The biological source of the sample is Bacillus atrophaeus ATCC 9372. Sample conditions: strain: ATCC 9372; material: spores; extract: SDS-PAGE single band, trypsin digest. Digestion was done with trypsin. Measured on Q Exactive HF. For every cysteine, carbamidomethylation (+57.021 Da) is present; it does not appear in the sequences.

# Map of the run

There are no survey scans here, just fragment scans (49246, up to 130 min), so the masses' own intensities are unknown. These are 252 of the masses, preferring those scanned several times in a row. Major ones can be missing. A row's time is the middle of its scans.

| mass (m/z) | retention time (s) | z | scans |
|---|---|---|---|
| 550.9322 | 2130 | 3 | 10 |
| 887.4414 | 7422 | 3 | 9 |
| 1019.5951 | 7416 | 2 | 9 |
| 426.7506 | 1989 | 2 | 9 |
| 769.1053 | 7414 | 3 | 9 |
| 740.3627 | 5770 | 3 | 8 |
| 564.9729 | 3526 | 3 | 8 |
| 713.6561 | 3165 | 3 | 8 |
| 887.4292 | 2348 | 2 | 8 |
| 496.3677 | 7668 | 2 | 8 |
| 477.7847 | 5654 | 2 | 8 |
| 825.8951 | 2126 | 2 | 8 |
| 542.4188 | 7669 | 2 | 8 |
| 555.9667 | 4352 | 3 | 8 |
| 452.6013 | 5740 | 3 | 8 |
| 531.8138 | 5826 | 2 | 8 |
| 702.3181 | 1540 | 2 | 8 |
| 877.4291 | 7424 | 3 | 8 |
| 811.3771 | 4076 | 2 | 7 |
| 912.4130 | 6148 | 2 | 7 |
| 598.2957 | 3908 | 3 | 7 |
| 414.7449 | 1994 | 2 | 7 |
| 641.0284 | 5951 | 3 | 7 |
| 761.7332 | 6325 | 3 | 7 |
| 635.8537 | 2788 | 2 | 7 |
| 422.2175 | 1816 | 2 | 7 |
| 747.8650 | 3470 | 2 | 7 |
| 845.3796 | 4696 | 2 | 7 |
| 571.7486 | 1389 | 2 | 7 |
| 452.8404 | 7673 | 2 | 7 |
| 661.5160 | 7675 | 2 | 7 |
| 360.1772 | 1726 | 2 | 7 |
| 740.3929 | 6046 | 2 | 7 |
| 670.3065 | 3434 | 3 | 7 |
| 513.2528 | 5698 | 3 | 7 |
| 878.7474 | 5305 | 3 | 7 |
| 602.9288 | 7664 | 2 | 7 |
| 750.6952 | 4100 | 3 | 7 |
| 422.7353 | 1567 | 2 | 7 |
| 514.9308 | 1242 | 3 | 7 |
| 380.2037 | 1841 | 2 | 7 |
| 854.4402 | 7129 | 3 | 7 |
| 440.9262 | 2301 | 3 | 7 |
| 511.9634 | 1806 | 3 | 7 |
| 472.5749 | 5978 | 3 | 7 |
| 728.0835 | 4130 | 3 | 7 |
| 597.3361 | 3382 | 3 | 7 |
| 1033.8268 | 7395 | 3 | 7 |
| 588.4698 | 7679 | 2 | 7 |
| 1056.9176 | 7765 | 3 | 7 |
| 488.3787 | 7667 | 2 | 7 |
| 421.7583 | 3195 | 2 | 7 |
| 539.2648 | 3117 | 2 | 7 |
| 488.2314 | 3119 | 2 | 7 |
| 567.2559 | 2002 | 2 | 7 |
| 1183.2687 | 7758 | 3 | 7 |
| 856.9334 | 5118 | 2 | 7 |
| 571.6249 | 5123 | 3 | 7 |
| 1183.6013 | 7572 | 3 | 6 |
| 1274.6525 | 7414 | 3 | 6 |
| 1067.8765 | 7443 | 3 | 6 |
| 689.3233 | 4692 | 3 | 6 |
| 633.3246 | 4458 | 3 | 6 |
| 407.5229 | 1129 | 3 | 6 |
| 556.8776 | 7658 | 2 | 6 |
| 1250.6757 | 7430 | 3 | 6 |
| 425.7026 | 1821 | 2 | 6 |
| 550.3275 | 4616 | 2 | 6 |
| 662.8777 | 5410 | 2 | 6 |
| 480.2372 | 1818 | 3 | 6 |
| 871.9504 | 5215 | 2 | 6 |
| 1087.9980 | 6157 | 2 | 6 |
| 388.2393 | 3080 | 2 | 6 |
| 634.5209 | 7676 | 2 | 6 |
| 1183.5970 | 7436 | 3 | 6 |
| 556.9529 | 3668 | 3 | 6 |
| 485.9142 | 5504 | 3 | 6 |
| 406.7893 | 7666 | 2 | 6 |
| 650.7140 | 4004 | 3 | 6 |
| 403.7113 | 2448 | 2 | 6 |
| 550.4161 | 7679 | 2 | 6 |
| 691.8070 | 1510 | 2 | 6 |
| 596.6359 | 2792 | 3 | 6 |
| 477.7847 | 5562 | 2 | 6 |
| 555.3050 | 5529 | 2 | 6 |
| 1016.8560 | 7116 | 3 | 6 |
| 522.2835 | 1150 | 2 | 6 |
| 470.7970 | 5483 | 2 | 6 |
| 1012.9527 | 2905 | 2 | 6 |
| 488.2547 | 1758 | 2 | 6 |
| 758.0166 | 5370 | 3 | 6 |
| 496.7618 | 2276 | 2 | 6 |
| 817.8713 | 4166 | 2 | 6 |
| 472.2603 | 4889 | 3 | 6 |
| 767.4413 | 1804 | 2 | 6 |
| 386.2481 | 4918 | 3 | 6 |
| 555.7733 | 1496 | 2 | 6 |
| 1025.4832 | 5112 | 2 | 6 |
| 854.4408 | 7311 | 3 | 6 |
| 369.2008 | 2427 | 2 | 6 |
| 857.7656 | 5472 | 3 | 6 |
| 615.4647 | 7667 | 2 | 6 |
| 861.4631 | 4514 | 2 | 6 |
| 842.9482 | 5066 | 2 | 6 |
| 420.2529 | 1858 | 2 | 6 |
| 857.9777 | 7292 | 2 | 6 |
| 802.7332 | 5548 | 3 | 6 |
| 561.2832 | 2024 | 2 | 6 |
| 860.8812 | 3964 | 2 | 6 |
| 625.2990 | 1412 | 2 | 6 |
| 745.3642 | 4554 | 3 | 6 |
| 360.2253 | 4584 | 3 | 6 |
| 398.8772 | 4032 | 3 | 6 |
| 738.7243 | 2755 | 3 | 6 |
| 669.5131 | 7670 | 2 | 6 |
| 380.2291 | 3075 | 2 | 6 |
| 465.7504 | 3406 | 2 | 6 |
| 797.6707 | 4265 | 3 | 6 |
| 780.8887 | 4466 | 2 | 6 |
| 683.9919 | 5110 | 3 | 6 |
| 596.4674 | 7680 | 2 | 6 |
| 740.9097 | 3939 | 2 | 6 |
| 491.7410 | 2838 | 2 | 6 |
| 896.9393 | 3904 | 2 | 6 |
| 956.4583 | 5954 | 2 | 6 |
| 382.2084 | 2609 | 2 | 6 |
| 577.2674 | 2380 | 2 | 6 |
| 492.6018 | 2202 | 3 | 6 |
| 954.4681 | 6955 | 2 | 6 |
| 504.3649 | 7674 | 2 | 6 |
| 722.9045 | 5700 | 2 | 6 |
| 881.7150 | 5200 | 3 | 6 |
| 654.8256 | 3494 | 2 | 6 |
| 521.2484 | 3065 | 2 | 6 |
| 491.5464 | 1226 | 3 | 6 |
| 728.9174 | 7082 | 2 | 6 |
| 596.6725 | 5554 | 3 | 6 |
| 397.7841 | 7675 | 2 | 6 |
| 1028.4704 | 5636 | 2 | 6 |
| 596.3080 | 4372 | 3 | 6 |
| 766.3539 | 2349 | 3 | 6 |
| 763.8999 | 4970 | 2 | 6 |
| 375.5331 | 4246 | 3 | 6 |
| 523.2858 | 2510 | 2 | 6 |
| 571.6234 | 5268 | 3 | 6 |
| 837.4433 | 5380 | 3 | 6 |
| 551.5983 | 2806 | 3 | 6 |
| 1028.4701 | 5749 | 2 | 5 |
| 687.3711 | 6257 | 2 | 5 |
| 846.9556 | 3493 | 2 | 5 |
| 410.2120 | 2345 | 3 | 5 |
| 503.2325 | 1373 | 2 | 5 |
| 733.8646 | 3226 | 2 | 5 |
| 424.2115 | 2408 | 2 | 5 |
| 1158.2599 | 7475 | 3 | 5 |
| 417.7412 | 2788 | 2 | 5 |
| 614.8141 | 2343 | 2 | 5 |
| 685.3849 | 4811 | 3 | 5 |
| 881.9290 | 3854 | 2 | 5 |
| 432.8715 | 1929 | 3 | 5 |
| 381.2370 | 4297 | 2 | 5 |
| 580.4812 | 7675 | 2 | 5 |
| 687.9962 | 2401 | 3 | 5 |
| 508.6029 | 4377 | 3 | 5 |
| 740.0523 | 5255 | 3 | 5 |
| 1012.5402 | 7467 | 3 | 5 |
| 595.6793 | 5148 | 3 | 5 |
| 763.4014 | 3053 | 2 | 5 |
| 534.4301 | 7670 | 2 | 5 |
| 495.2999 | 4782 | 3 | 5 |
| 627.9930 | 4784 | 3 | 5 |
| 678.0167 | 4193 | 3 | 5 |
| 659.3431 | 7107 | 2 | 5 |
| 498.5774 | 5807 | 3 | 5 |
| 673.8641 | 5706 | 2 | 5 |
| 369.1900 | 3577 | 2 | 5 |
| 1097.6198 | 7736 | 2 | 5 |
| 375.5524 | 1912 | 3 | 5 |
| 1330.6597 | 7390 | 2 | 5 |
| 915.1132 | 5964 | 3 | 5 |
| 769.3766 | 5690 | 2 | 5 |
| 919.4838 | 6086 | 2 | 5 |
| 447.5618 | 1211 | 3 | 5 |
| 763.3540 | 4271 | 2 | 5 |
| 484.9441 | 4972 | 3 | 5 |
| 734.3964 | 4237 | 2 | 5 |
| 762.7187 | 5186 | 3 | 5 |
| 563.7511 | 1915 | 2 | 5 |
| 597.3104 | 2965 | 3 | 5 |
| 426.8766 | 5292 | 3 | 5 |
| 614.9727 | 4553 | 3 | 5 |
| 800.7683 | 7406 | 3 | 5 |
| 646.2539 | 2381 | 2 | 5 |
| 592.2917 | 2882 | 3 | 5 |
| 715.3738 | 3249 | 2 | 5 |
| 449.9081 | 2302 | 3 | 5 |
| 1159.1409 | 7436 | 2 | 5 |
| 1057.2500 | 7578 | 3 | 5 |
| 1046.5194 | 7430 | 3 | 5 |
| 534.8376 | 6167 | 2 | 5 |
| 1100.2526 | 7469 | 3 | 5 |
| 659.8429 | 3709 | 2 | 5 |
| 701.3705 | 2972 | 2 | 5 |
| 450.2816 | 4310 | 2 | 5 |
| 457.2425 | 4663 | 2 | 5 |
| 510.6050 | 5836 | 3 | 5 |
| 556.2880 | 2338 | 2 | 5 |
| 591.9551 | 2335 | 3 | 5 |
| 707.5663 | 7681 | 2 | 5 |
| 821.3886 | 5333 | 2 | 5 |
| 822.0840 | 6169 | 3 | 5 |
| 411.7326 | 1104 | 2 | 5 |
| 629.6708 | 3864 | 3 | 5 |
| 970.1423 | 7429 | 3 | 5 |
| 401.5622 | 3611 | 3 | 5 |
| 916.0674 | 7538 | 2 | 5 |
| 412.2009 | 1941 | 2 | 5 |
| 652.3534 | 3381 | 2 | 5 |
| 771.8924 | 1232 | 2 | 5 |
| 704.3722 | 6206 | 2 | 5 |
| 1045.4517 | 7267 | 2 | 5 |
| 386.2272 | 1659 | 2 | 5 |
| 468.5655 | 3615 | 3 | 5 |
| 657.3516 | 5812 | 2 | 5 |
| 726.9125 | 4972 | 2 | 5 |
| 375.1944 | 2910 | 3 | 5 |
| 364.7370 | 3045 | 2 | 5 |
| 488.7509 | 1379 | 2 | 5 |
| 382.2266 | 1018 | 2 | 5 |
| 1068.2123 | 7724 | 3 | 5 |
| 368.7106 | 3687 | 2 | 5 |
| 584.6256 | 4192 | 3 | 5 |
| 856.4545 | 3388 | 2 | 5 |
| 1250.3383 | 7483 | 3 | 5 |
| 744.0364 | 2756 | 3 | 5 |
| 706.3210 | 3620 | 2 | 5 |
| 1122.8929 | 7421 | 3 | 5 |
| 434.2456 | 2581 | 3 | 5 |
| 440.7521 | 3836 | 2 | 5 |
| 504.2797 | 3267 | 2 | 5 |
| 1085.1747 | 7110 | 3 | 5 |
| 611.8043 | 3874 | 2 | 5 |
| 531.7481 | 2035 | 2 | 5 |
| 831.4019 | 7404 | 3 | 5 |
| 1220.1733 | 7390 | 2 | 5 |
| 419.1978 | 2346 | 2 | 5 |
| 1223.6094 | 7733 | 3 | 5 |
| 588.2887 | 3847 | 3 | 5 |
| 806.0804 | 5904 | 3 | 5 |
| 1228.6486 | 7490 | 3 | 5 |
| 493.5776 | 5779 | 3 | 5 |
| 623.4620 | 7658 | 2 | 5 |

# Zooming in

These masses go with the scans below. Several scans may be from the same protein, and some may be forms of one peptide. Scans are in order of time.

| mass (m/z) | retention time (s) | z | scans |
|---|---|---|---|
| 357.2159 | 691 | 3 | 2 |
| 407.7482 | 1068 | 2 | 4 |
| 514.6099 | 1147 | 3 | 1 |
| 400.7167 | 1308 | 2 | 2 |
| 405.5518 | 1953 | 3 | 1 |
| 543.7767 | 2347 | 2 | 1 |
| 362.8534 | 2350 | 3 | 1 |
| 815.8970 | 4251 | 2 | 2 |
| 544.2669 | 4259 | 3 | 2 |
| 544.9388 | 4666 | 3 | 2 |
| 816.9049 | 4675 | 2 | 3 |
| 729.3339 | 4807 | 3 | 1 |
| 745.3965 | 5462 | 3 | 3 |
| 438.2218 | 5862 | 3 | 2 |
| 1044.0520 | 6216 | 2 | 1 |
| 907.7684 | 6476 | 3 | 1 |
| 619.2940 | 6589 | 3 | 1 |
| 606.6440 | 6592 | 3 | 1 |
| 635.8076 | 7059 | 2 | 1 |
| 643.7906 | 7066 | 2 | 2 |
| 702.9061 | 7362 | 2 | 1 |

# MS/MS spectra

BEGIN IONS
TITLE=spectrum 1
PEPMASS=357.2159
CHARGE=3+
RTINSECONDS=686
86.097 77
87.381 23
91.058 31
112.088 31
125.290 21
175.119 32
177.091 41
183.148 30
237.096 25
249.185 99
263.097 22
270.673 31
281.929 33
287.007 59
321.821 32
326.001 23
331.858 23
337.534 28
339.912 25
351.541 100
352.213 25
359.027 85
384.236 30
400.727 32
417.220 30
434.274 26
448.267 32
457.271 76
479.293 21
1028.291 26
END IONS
Putative peptide: RLNRLNQR
Confidence: secure
Source protein: Spore coat protein (Inner coat) (BATR1942_17800, A0ABM5M2W8)
Assigned peaks: 351.54 p-NH3+++ | 86.10 immonium L/I | 457.27 y7++ | 400.73 y6++ | 448.27 b7++ | 175.12 y1 | 112.09 immonium R-NH3 | 270.67 b4++ | 417.22 y3 | 384.24 b3

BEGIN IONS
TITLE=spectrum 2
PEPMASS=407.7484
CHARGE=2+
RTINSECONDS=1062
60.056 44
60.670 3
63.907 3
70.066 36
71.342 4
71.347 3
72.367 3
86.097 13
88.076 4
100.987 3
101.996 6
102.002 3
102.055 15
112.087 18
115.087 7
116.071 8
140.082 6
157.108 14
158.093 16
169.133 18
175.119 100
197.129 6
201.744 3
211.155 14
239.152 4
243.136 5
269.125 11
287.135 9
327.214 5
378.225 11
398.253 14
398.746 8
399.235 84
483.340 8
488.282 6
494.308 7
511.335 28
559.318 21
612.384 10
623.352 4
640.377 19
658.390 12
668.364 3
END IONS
Putative peptide: RVAALER
Confidence: secure
Source protein: Spore coat protein (Inner coat) (BATR1942_17800, A0ABM5M2W8)
Assigned peaks: 175.12 y1 | 399.24 p-NH3++ | 511.34 b5 | 559.32 y5 | 640.38 b6 | 112.09 immonium R-NH3 | 158.09 y1-NH3 | 102.06 immonium E | 398.25 b4 | 157.11 y1-H2O | 86.10 immonium L/I | 658.39 y6 | 612.38 a6 | 287.14 y2-NH3 | 483.34 a5 | 398.75 p-H2O++ | 494.31 b5-NH3 | 488.28 y4 | 327.21 b3 | 243.14 internal LE | 239.15 b2-NH3 | 623.35 b6-NH3

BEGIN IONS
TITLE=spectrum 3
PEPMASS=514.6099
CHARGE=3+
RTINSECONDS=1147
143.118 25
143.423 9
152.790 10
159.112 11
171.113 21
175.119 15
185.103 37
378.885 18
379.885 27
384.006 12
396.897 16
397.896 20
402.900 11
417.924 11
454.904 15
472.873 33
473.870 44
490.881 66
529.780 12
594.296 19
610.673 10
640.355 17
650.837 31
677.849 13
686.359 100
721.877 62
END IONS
Putative peptide: VAALERQNQQQTR
Confidence: secure
Source protein: Spore coat protein (Inner coat) (BATR1942_17800, A0ABM5M2W8)
Assigned peaks: 686.36 y11++ | 721.88 y12++ | 650.84 y10++ | 143.12 a2 | 171.11 b2 | 594.30 y9++ | 175.12 y1 | 677.85 y11-NH3++ | 529.78 y8++

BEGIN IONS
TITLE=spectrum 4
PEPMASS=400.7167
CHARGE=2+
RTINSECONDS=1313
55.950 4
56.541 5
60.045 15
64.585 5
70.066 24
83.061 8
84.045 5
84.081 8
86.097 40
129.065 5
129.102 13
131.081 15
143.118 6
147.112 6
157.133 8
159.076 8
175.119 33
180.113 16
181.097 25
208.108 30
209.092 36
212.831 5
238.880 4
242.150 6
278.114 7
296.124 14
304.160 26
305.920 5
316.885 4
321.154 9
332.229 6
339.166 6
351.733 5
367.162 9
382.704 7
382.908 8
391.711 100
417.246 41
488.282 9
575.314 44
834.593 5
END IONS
Putative peptide: QPSALER
Confidence: secure
Source protein: Spore coat protein (Inner coat) (BATR1942_17800, A0ABM5M2W8)
Assigned peaks: 391.71 p-H2O++ | 575.31 y5 | 417.25 y3 | 86.10 immonium L/I | 209.09 b2-NH3 | 175.12 y1 | 208.11 b2-H2O | 304.16 y2 | 70.07 immonium P | 60.05 immonium S | 131.08 internal SA-CO | 296.12 b3-NH3 | 488.28 y4 | 367.16 b4-NH3 | 159.08 internal SA | 84.05 immonium E-H2O

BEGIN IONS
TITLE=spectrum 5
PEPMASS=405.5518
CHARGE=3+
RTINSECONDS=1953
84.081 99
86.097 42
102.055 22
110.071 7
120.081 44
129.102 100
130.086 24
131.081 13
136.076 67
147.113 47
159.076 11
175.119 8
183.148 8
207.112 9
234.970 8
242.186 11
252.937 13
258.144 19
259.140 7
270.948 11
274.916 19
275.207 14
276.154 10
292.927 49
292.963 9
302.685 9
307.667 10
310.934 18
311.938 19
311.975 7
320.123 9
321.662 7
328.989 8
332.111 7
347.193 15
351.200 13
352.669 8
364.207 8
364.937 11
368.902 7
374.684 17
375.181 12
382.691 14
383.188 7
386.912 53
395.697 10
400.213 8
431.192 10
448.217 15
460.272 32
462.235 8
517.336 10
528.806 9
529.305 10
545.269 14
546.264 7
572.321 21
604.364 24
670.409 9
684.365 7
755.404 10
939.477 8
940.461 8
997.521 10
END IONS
Putative peptide: KFGDYSEIKK
Confidence: secure
Source protein: Thiol-disulfide oxidoreductase (BATR1942_14700, A0ABM5M0U6)
Assigned peaks: 129.10 y1-H2O | 84.08 immonium K-NH3 | 136.08 immonium Y | 147.11 y1 | 120.08 immonium F | 86.10 immonium L/I | 130.09 y1-NH3 | 604.36 y5 | 102.06 immonium E | 448.22 b4 | 275.21 y2 | 517.34 y4 | 431.19 b4-NH3 | 320.12 internal FGD | 302.69 y5++ | 939.48 y8 | 259.14 b2-NH3
Looks chimeric with: ASERTPILAEK, 3+, precursor 405.56. Ions: 159.08 b2 | 276.15 y2 | 347.19 y3 | 460.27 y4 | 545.27 b5 | 670.41 y6 | 755.40 b7

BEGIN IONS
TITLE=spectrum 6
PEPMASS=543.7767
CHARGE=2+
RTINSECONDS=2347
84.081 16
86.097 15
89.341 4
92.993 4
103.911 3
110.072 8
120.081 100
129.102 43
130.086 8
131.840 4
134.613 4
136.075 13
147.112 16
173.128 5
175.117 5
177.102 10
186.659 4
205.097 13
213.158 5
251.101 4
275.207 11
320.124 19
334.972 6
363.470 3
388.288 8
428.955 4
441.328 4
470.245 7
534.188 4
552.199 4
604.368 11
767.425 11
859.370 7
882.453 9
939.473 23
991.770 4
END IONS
Compared with scan 5, the neutral mass is about 128.09 Da lighter. Recurring here: that scan's y1, y2, y5 and y8. Moved by the same mass: that scan's b4 to 320.12 (b3 here).
Putative peptide: FGDYSEIKK
Confidence: secure
Source protein: Thiol-disulfide oxidoreductase (BATR1942_14700, A0ABM5M0U6)
Assigned peaks: 120.08 immonium F | 129.10 y1-H2O | 939.47 y8 | 320.12 b3 | 147.11 y1 | 84.08 immonium K-NH3 | 86.10 immonium L/I | 136.08 immonium Y | 205.10 b2 | 604.37 y5 | 275.21 y2 | 767.43 y6 | 177.10 a2 | 882.45 y7 | 130.09 y1-NH3 | 388.29 y3 | 470.25 y8++ | 552.20 b5-H2O | 251.10 internal YS

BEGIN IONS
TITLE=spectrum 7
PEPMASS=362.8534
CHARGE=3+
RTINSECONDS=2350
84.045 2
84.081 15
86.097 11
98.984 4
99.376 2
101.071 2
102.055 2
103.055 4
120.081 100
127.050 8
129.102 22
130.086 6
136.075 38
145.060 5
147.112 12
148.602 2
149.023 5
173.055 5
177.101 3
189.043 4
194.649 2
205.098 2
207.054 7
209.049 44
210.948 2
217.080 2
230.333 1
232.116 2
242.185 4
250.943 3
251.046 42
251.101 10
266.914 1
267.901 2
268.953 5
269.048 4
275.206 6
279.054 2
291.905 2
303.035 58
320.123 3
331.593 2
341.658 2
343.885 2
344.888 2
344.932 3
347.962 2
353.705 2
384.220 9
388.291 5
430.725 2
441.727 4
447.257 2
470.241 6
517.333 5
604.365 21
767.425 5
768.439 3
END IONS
The same neutral mass as scan 6, in a different charge state and at about the same time. The peaks in common include that scan's b2, b3, y1, y2, y3, y5, y6 and y8++.
Putative peptide: FGDYSEIKK
Confidence: secure
Source protein: Thiol-disulfide oxidoreductase (BATR1942_14700, A0ABM5M0U6)
Assigned peaks: 120.08 immonium F | 136.08 immonium Y | 129.10 y1-H2O | 604.37 y5 | 84.08 immonium K-NH3 | 147.11 y1 | 86.10 immonium L/I | 251.10 internal YS | 384.22 y6++ | 130.09 y1-NH3 | 275.21 y2 | 470.24 y8++ | 767.43 y6 | 388.29 y3 | 517.33 y4 | 173.06 internal GD | 145.06 internal GD-CO | 242.19 internal IK | 441.73 y7++ | 320.12 b3 | 177.10 a2 | 84.05 immonium E-H2O | 205.10 b2 | 102.06 immonium E | 217.08 internal SE | 194.65 y3++

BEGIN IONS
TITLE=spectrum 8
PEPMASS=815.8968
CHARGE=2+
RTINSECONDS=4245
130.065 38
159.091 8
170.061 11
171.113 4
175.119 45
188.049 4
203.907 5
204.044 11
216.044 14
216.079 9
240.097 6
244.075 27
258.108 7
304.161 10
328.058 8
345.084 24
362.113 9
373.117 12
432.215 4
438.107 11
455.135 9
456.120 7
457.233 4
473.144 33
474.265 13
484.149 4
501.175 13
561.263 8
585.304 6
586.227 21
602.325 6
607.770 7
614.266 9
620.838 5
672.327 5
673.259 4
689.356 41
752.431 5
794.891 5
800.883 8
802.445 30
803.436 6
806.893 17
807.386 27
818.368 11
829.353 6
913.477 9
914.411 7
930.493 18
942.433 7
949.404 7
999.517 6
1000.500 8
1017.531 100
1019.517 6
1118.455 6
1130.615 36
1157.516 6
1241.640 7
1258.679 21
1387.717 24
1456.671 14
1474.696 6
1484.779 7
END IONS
Putative peptide: unassigned

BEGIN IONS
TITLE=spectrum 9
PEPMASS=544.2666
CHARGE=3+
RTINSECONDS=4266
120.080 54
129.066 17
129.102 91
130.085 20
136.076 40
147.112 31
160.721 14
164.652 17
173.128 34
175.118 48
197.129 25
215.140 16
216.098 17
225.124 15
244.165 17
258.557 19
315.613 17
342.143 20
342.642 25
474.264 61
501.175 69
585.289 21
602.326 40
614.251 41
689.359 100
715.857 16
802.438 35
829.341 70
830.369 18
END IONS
Putative peptide: M[Oxidation]NE[Dehydrated]QISQLSQGIER
Confidence: favoured
Source protein: Spore coat protein (Inner coat) (BATR1942_17800, A0ABM5M2W8), if the peptide is right
Assigned peaks: 689.36 y6 | 829.34 b7 | 501.18 b4 | 474.26 y4 | 175.12 y1 | 614.25 b5 | 602.33 y5 | 802.44 y7 | 585.29 y5-NH3 | 216.10 internal SQ

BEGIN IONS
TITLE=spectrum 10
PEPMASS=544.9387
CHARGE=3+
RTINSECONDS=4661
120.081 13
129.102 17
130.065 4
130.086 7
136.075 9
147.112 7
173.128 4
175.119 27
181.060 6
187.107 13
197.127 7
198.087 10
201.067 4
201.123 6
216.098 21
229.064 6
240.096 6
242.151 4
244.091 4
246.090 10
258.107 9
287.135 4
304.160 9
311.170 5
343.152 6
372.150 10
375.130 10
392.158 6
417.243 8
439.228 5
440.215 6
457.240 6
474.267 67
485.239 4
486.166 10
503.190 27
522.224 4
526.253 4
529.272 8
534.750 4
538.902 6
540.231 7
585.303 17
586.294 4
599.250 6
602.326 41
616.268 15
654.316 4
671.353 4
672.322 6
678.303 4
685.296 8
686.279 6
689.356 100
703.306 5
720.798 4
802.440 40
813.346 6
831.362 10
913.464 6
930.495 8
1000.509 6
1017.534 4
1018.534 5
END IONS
Putative peptide: MNEQISQLSQGIER
Confidence: secure
Source protein: Spore coat protein (Inner coat) (BATR1942_17800, A0ABM5M2W8)
Assigned peaks: 689.36 y6 | 474.27 y4 | 602.33 y5 | 802.44 y7 | 175.12 y1 | 503.19 b4 | 216.10 internal SQ | 585.30 y5-NH3 | 616.27 b5 | 372.15 internal NEQ | 246.09 b2 | 375.13 b3 | 198.09 internal SQ-H2O | 486.17 b4-NH3 | 831.36 b7 | 258.11 internal EQ | 304.16 y2 | 930.50 y8 | 417.24 y3 | 685.30 b6-H2O | 457.24 y4-NH3 | 813.35 b7-H2O | 240.10 internal EQ-H2O | 672.32 y6-NH3 | 686.28 b6-NH3 | 229.06 b2-NH3 | 913.46 y8-NH3 | 201.12 internal IS | 599.25 b5-NH3 | 1000.51 y9-NH3 | 703.31 b6 | 1018.53 y9 isotope | 244.09 internal NE | 242.15 internal QI | 671.35 y6-H2O | 1017.53 y9 | 287.14 y2-NH3 | 173.13 internal IS-CO

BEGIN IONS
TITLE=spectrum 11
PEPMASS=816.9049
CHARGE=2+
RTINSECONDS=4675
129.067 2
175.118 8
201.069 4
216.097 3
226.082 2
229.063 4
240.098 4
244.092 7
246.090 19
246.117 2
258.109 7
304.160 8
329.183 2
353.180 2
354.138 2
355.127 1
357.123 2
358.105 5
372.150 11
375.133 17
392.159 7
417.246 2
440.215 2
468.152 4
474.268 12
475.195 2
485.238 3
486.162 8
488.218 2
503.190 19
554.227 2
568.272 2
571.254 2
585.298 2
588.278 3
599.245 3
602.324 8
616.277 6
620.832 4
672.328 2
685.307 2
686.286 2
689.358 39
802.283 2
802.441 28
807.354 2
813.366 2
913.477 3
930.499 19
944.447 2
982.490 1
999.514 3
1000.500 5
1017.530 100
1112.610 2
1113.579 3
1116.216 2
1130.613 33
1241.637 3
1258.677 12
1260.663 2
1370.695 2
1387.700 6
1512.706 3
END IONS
The same neutral mass as scan 10, in a different charge state and at about the same time. The peaks in common include scan 10's y2, y3, y4, y5, y6, y7, y8 and y9.
Putative peptide: MNEQISQLSQGIER
Confidence: secure
Source protein: Spore coat protein (Inner coat) (BATR1942_17800, A0ABM5M2W8)
Assigned peaks: 1017.53 y9 | 689.36 y6 | 1130.61 y10 | 802.44 y7 | 246.09 b2 | 930.50 y8 | 503.19 b4 | 375.13 b3 | 1258.68 y11 | 474.27 y4 | 372.15 internal NEQ | 175.12 y1 | 602.32 y5 | 486.16 b4-NH3 | 304.16 y2 | 258.11 internal EQ | 244.09 internal NE | 616.28 b5 | 1000.50 y9-NH3 | 358.11 b3-NH3 | 229.06 b2-NH3 | 240.10 internal EQ-H2O | 620.83 y11-H2O++ | 588.28 a5 | 999.51 y9-H2O | 485.24 internal NEQI | 1241.64 y11-NH3 | 1113.58 y10-NH3 | 913.48 y8-NH3 | 599.25 b5-NH3 | 216.10 internal SQ | 357.12 b3-H2O | 417.25 y3 | 1370.70 y12-NH3 | 686.29 b6-NH3 | 329.18 internal QIS | 944.45 b8 | 585.30 y5-NH3 | 1112.61 y10-H2O | 672.33 y6-NH3 | 354.14 internal NEQ-H2O | 475.20 a4 | 226.08 internal NE-H2O

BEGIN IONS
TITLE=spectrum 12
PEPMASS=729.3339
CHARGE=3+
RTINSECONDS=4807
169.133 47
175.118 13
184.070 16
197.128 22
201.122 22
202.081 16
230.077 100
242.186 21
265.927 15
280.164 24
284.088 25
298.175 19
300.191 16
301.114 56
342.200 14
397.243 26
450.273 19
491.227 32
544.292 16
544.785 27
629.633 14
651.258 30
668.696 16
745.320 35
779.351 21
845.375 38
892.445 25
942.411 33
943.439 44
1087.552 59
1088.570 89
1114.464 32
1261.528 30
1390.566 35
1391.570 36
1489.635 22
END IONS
Putative peptide: NDAPVTVVEFGDYKCPSCK
Confidence: secure
Source protein: Thiol-disulfide oxidoreductase (BATR1942_14700, A0ABM5M0U6)
Assigned peaks: 230.08 b2 | 301.11 b3 | 169.13 internal PV-CO | 943.44 y16++ | 845.38 y14++ | 1391.57 y11 isotope | 1390.57 y11 | 745.32 y12++ | 942.41 y7 | 491.23 y4 | 1114.46 y9 | 1261.53 y10 | 651.26 y5 | 397.24 internal PVTV | 284.09 b3-NH3 | 280.16 internal PVT-H2O | 1489.64 y12 | 197.13 internal PV | 201.12 internal VT | 779.35 y6 | 298.18 internal PVT | 202.08 a2 | 300.19 internal VTV

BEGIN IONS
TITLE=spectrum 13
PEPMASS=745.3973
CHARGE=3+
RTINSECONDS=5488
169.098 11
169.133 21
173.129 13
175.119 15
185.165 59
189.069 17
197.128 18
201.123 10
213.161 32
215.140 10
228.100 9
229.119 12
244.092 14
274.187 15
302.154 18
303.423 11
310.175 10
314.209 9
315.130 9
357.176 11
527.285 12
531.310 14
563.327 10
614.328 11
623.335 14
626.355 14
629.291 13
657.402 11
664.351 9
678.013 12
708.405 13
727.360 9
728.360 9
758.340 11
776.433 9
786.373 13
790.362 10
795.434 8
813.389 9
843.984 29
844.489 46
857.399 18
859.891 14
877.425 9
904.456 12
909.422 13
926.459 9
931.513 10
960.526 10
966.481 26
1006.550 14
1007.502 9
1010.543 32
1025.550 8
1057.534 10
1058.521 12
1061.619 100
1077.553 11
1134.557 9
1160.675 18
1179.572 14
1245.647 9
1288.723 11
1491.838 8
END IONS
Putative peptide: GQPVLGKNDAPVTVVEFGDYK isolated at M+1
Confidence: uncertain
Lower-ranked matches: GKELVVVGGGDSAVEEGVYLTR (outside chance)
The evidence is split between these peptides.
Source protein: Thiol-disulfide oxidoreductase (BATR1942_14700, A0ABM5M0U6), if the peptide is right
Assigned peaks for the first candidate: 857.40 y7 | 629.29 y5 | 758.34 y6 | 1077.55 b11 | 1057.53 y9 | 310.18 y2 | 776.43 b8-H2O

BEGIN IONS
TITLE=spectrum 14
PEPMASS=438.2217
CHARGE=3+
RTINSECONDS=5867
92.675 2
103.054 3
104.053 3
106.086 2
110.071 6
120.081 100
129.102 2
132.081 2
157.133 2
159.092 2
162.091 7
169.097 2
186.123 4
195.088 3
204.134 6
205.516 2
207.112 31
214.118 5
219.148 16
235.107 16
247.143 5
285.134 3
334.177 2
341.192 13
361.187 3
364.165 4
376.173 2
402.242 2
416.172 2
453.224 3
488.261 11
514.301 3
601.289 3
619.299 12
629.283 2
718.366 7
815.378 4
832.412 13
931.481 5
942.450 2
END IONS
Putative peptide: FSFVNVMFHGK
Confidence: secure
Source protein: Thiol-disulfide oxidoreductase (BATR1942_14700, A0ABM5M0U6)
Assigned peaks: 120.08 immonium F | 207.11 a2 | 235.11 b2 | 219.15 internal FV-CO | 341.19 y3 | 832.41 y7 | 619.30 y5 | 488.26 y4 | 718.37 y6 | 110.07 immonium H | 204.13 y2 | 214.12 internal VN | 247.14 internal FV | 931.48 y8 | 815.38 y7-NH3 | 186.12 y2-H2O | 364.17 b3-H2O | 104.05 immonium M | 195.09 internal HG | 285.13 internal FH | 361.19 internal FVN | 416.17 internal MFH | 334.18 internal SFV | 129.10 y1-H2O

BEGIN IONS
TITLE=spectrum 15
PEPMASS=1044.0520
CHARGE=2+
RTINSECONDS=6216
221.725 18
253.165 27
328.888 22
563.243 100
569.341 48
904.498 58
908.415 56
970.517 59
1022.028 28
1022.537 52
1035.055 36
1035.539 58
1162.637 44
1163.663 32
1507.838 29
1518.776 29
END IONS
Putative peptide: LRAVENRLNIPFTPGEGGF
Confidence: uncertain
Source protein: Spore coat protein (Inner coat) (BATR1942_17800, A0ABM5M2W8), if the peptide is right
Assigned peaks: 563.24 y6 | 904.50 b16++ | 1035.54 p-NH3++ | 908.42 y9 | 569.34 b5 | 1035.06 p-H2O++ | 1507.84 b13-NH3 | 1518.78 y14 | 253.17 b2-NH3

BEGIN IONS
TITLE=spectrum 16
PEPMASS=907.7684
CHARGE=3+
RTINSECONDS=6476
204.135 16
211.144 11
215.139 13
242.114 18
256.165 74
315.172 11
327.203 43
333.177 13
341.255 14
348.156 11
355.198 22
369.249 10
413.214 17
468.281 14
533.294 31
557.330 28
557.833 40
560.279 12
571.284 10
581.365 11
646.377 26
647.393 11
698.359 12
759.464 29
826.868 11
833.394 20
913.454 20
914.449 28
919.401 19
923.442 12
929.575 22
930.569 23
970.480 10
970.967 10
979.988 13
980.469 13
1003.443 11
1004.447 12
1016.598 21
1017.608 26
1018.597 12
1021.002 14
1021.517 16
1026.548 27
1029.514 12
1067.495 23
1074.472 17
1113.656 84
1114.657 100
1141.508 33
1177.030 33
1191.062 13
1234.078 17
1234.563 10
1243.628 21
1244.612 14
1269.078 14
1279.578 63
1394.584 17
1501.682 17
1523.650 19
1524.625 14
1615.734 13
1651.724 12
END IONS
Putative peptide: LAALASEEVWKEDPDSFWSFHEK
Confidence: secure
Source protein: Thiol-disulfide oxidoreductase (BATR1942_14700, A0ABM5M0U6)
Assigned peaks: 256.17 b3 | 1279.58 y10 | 327.20 internal AALA | 1177.03 y19++ | 1141.51 y18++ | 1067.50 y8 | 833.39 y6 | 919.40 y14++ | 1523.65 y12 | 413.21 y3 | 1394.58 y11 | 1269.08 y21++ | 341.26 a4 | 980.47 y7 | 1651.72 y13 | 560.28 y4 | 369.25 b4

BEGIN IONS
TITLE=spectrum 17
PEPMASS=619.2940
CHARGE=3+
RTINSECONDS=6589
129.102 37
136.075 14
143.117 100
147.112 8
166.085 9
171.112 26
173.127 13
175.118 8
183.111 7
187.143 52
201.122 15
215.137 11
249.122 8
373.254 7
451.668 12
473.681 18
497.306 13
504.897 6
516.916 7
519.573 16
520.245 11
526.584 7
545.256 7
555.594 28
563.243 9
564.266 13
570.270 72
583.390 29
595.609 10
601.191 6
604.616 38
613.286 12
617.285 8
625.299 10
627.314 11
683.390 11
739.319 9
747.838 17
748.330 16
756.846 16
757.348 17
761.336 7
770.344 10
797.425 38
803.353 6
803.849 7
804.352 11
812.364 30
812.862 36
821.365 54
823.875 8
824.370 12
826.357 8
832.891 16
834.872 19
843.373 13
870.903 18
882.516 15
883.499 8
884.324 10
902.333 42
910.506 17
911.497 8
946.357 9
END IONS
Putative peptide: AVENRLNIPFTPGEGGF and a calcium ion in place of two protons (+37.947 Da), position not fixed by the fragments
Confidence: uncertain
Source protein: Spore coat protein (Inner coat) (BATR1942_17800, A0ABM5M2W8), if the peptide is right
Assigned peaks: 143.12 a2 | 797.43 b7 | 171.11 b2 | 834.87 y15-NH3++ | 910.51 b8 | 519.57 y14+++ | 882.52 a8 | 843.37 y15++ | 613.29 p-H2O+++ | 770.34 y14-NH3++ | 595.61 y16+++ | 946.36 y9 | 166.09 y1 | 601.19 y6

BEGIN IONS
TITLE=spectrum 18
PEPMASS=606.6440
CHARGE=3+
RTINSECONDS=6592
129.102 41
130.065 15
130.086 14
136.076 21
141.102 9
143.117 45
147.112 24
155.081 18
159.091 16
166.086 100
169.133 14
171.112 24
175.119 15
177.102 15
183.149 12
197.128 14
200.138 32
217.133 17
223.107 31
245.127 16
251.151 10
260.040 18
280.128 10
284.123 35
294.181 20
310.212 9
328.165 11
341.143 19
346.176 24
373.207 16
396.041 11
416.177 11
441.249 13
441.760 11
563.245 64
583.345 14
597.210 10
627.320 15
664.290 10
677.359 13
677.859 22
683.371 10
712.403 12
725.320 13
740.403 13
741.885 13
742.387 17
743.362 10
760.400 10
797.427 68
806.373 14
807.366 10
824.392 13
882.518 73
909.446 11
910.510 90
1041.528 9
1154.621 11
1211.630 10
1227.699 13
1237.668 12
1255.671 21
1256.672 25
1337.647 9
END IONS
Putative peptide: AVENRLNIPFTPGEGGF
Confidence: secure
Source protein: Spore coat protein (Inner coat) (BATR1942_17800, A0ABM5M2W8)
Assigned peaks: 166.09 y1 | 910.51 b8 | 882.52 a8 | 797.43 b7 | 563.25 y6 | 143.12 a2 | 284.12 internal PGE | 223.11 y2 | 1256.67 b11 isotope | 171.11 b2 | 346.18 internal PFT | 1255.67 b11 | 341.14 internal PGEG | 1237.67 b11-H2O | 328.17 internal PFT-H2O | 1154.62 b10 | 664.29 y7 | 683.37 b6 | 280.13 y3

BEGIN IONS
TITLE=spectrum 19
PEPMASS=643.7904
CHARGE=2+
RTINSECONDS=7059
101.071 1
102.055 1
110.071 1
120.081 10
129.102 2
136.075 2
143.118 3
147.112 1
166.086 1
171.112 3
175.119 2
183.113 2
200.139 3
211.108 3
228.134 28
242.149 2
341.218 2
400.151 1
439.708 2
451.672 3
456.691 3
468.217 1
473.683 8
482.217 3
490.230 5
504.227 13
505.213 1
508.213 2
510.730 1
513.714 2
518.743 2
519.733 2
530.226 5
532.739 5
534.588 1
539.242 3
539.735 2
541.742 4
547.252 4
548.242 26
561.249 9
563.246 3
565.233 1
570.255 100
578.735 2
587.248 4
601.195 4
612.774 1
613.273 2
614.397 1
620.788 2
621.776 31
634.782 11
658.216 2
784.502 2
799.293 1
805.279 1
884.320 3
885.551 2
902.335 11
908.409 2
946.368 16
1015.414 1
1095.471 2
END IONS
Putative peptide: LNIPFTPGEGGF, carrying a calcium ion in place of two protons (+37.947 Da) at an undetermined site
Confidence: uncertain
Source protein: Spore coat protein (Inner coat) (BATR1942_17800, A0ABM5M2W8), if the peptide is right
Assigned peaks: 228.13 b2 | 946.37 y9 | 634.78 p-H2O++ | 120.08 immonium F | 601.20 y6 | 200.14 a2 | 211.11 b2-NH3 | 341.22 b3 | 166.09 y1

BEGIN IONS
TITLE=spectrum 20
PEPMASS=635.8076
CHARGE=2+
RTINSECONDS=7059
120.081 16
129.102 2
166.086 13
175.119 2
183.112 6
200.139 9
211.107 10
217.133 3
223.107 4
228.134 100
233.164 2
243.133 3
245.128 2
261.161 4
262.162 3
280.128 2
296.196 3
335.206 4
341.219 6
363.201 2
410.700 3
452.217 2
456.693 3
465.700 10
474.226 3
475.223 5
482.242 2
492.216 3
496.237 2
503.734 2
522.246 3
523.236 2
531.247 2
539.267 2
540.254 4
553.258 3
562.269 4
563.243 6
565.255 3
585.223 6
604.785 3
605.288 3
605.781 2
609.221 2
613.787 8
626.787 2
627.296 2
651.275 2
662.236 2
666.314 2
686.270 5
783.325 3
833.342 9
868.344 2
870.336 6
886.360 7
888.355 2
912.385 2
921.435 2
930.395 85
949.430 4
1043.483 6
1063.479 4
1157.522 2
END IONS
Against scan 18, the neutral mass is about 547.31 Da lighter. Shared peaks include that scan's y1, y2 and y3.
Putative peptide: LNIPFTPGEGGF with a sodium ion in place of a proton (+21.982 Da) (unlocalised)
Confidence: probable
Source protein: Spore coat protein (Inner coat) (BATR1942_17800, A0ABM5M2W8)
Assigned peaks: 228.13 b2 | 930.40 y9 | 120.08 immonium F | 166.09 y1 | 211.11 b2-NH3 | 833.34 y8 | 200.14 a2 | 585.22 y6 | 341.22 b3 | 1043.48 y10 | 686.27 y7 | 223.11 y2 | 217.13 internal PF-CO | 627.30 p-NH3++ | 245.13 internal PF | 1157.52 y11 | 912.39 y9-H2O | 280.13 y3 | 651.28 internal PFTPGE[Cation:Na]

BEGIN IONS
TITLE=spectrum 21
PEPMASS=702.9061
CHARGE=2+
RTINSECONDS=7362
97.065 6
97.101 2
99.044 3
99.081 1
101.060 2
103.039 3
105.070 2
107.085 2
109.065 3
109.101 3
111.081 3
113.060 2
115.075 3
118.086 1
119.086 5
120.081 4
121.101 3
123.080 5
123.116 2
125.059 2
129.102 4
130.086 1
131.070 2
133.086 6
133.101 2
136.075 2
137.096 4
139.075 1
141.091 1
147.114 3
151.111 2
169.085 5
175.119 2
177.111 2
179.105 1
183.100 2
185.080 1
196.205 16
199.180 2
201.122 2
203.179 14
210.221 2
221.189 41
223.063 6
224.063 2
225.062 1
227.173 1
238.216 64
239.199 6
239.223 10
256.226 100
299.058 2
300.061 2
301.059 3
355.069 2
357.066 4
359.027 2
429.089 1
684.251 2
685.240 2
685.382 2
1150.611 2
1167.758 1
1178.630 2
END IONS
Putative peptide: no peptide assigned

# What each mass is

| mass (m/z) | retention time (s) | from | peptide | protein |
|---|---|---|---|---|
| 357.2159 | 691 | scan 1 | RLNRLNQR | Spore coat protein (Inner coat) (A0ABM5M2W8) |
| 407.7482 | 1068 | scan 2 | RVAALER | Spore coat protein (Inner coat) (A0ABM5M2W8) |
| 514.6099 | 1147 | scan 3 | VAALERQNQQQTR | Spore coat protein (Inner coat) (A0ABM5M2W8) |
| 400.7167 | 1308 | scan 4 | QPSALER | Spore coat protein (Inner coat) (A0ABM5M2W8) |
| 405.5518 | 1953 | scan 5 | KFGDYSEIKK | Thiol-disulfide oxidoreductase (A0ABM5M0U6) |
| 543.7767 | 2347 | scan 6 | FGDYSEIKK | Thiol-disulfide oxidoreductase (A0ABM5M0U6) |
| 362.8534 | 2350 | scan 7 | FGDYSEIKK | Thiol-disulfide oxidoreductase (A0ABM5M0U6) |
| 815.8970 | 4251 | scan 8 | unlabelled | - |
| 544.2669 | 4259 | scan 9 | M[Oxidation]NE[Dehydrated]QISQLSQGIER (uncertain) | Spore coat protein (Inner coat) (A0ABM5M2W8), if the peptide is right |
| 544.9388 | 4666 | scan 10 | MNEQISQLSQGIER | Spore coat protein (Inner coat) (A0ABM5M2W8) |
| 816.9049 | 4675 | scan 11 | MNEQISQLSQGIER | Spore coat protein (Inner coat) (A0ABM5M2W8) |
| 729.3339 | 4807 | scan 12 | NDAPVTVVEFGDYKCPSCK | Thiol-disulfide oxidoreductase (A0ABM5M0U6) |
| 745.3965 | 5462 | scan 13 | GQPVLGKNDAPVTVVEFGDYK isolated at M+1 (uncertain) | Thiol-disulfide oxidoreductase (A0ABM5M0U6), if the peptide is right |
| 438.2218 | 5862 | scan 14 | FSFVNVMFHGK | Thiol-disulfide oxidoreductase (A0ABM5M0U6) |
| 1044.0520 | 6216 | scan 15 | LRAVENRLNIPFTPGEGGF (uncertain) | Spore coat protein (Inner coat) (A0ABM5M2W8), if the peptide is right |
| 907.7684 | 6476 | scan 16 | LAALASEEVWKEDPDSFWSFHEK | Thiol-disulfide oxidoreductase (A0ABM5M0U6) |
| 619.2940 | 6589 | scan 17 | AVENRLNIPFTPGEGGF with a calcium ion in place of two protons (+37.947 Da) (unlocalised) (only a guess) | Spore coat protein (Inner coat) (A0ABM5M2W8), if the peptide is right |
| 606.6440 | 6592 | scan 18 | AVENRLNIPFTPGEGGF | Spore coat protein (Inner coat) (A0ABM5M2W8) |
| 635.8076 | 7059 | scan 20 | LNIPFTPGEGGF + a sodium ion in place of a proton (+21.982 Da) (site open) | Spore coat protein (Inner coat) (A0ABM5M2W8) |
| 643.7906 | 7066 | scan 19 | LNIPFTPGEGGF with a calcium ion in place of two protons (+37.947 Da) (unlocalised) (only a guess) | Spore coat protein (Inner coat) (A0ABM5M2W8), if the peptide is right |
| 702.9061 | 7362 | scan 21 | unlabelled | - |

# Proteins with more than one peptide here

- Scans 1, 2, 3, 4, 10, 11, 18 and 20: 7 peptides of Spore coat protein (Inner coat) (BATR1942_17800, A0ABM5M2W8). These scans cover residues 40-60, 79-92, 96-103 and 106-122 of its 122 residues. Scans 9, 15, 17 and 19 may belong here too.
- Scans 5, 6, 7, 12, 14 and 16: 5 peptides of Thiol-disulfide oxidoreductase (BATR1942_14700, A0ABM5M0U6). These scans cover residues 55-73, 95-105, 109-131 and 204-213 of its 223 residues. Scan 13 may belong here too.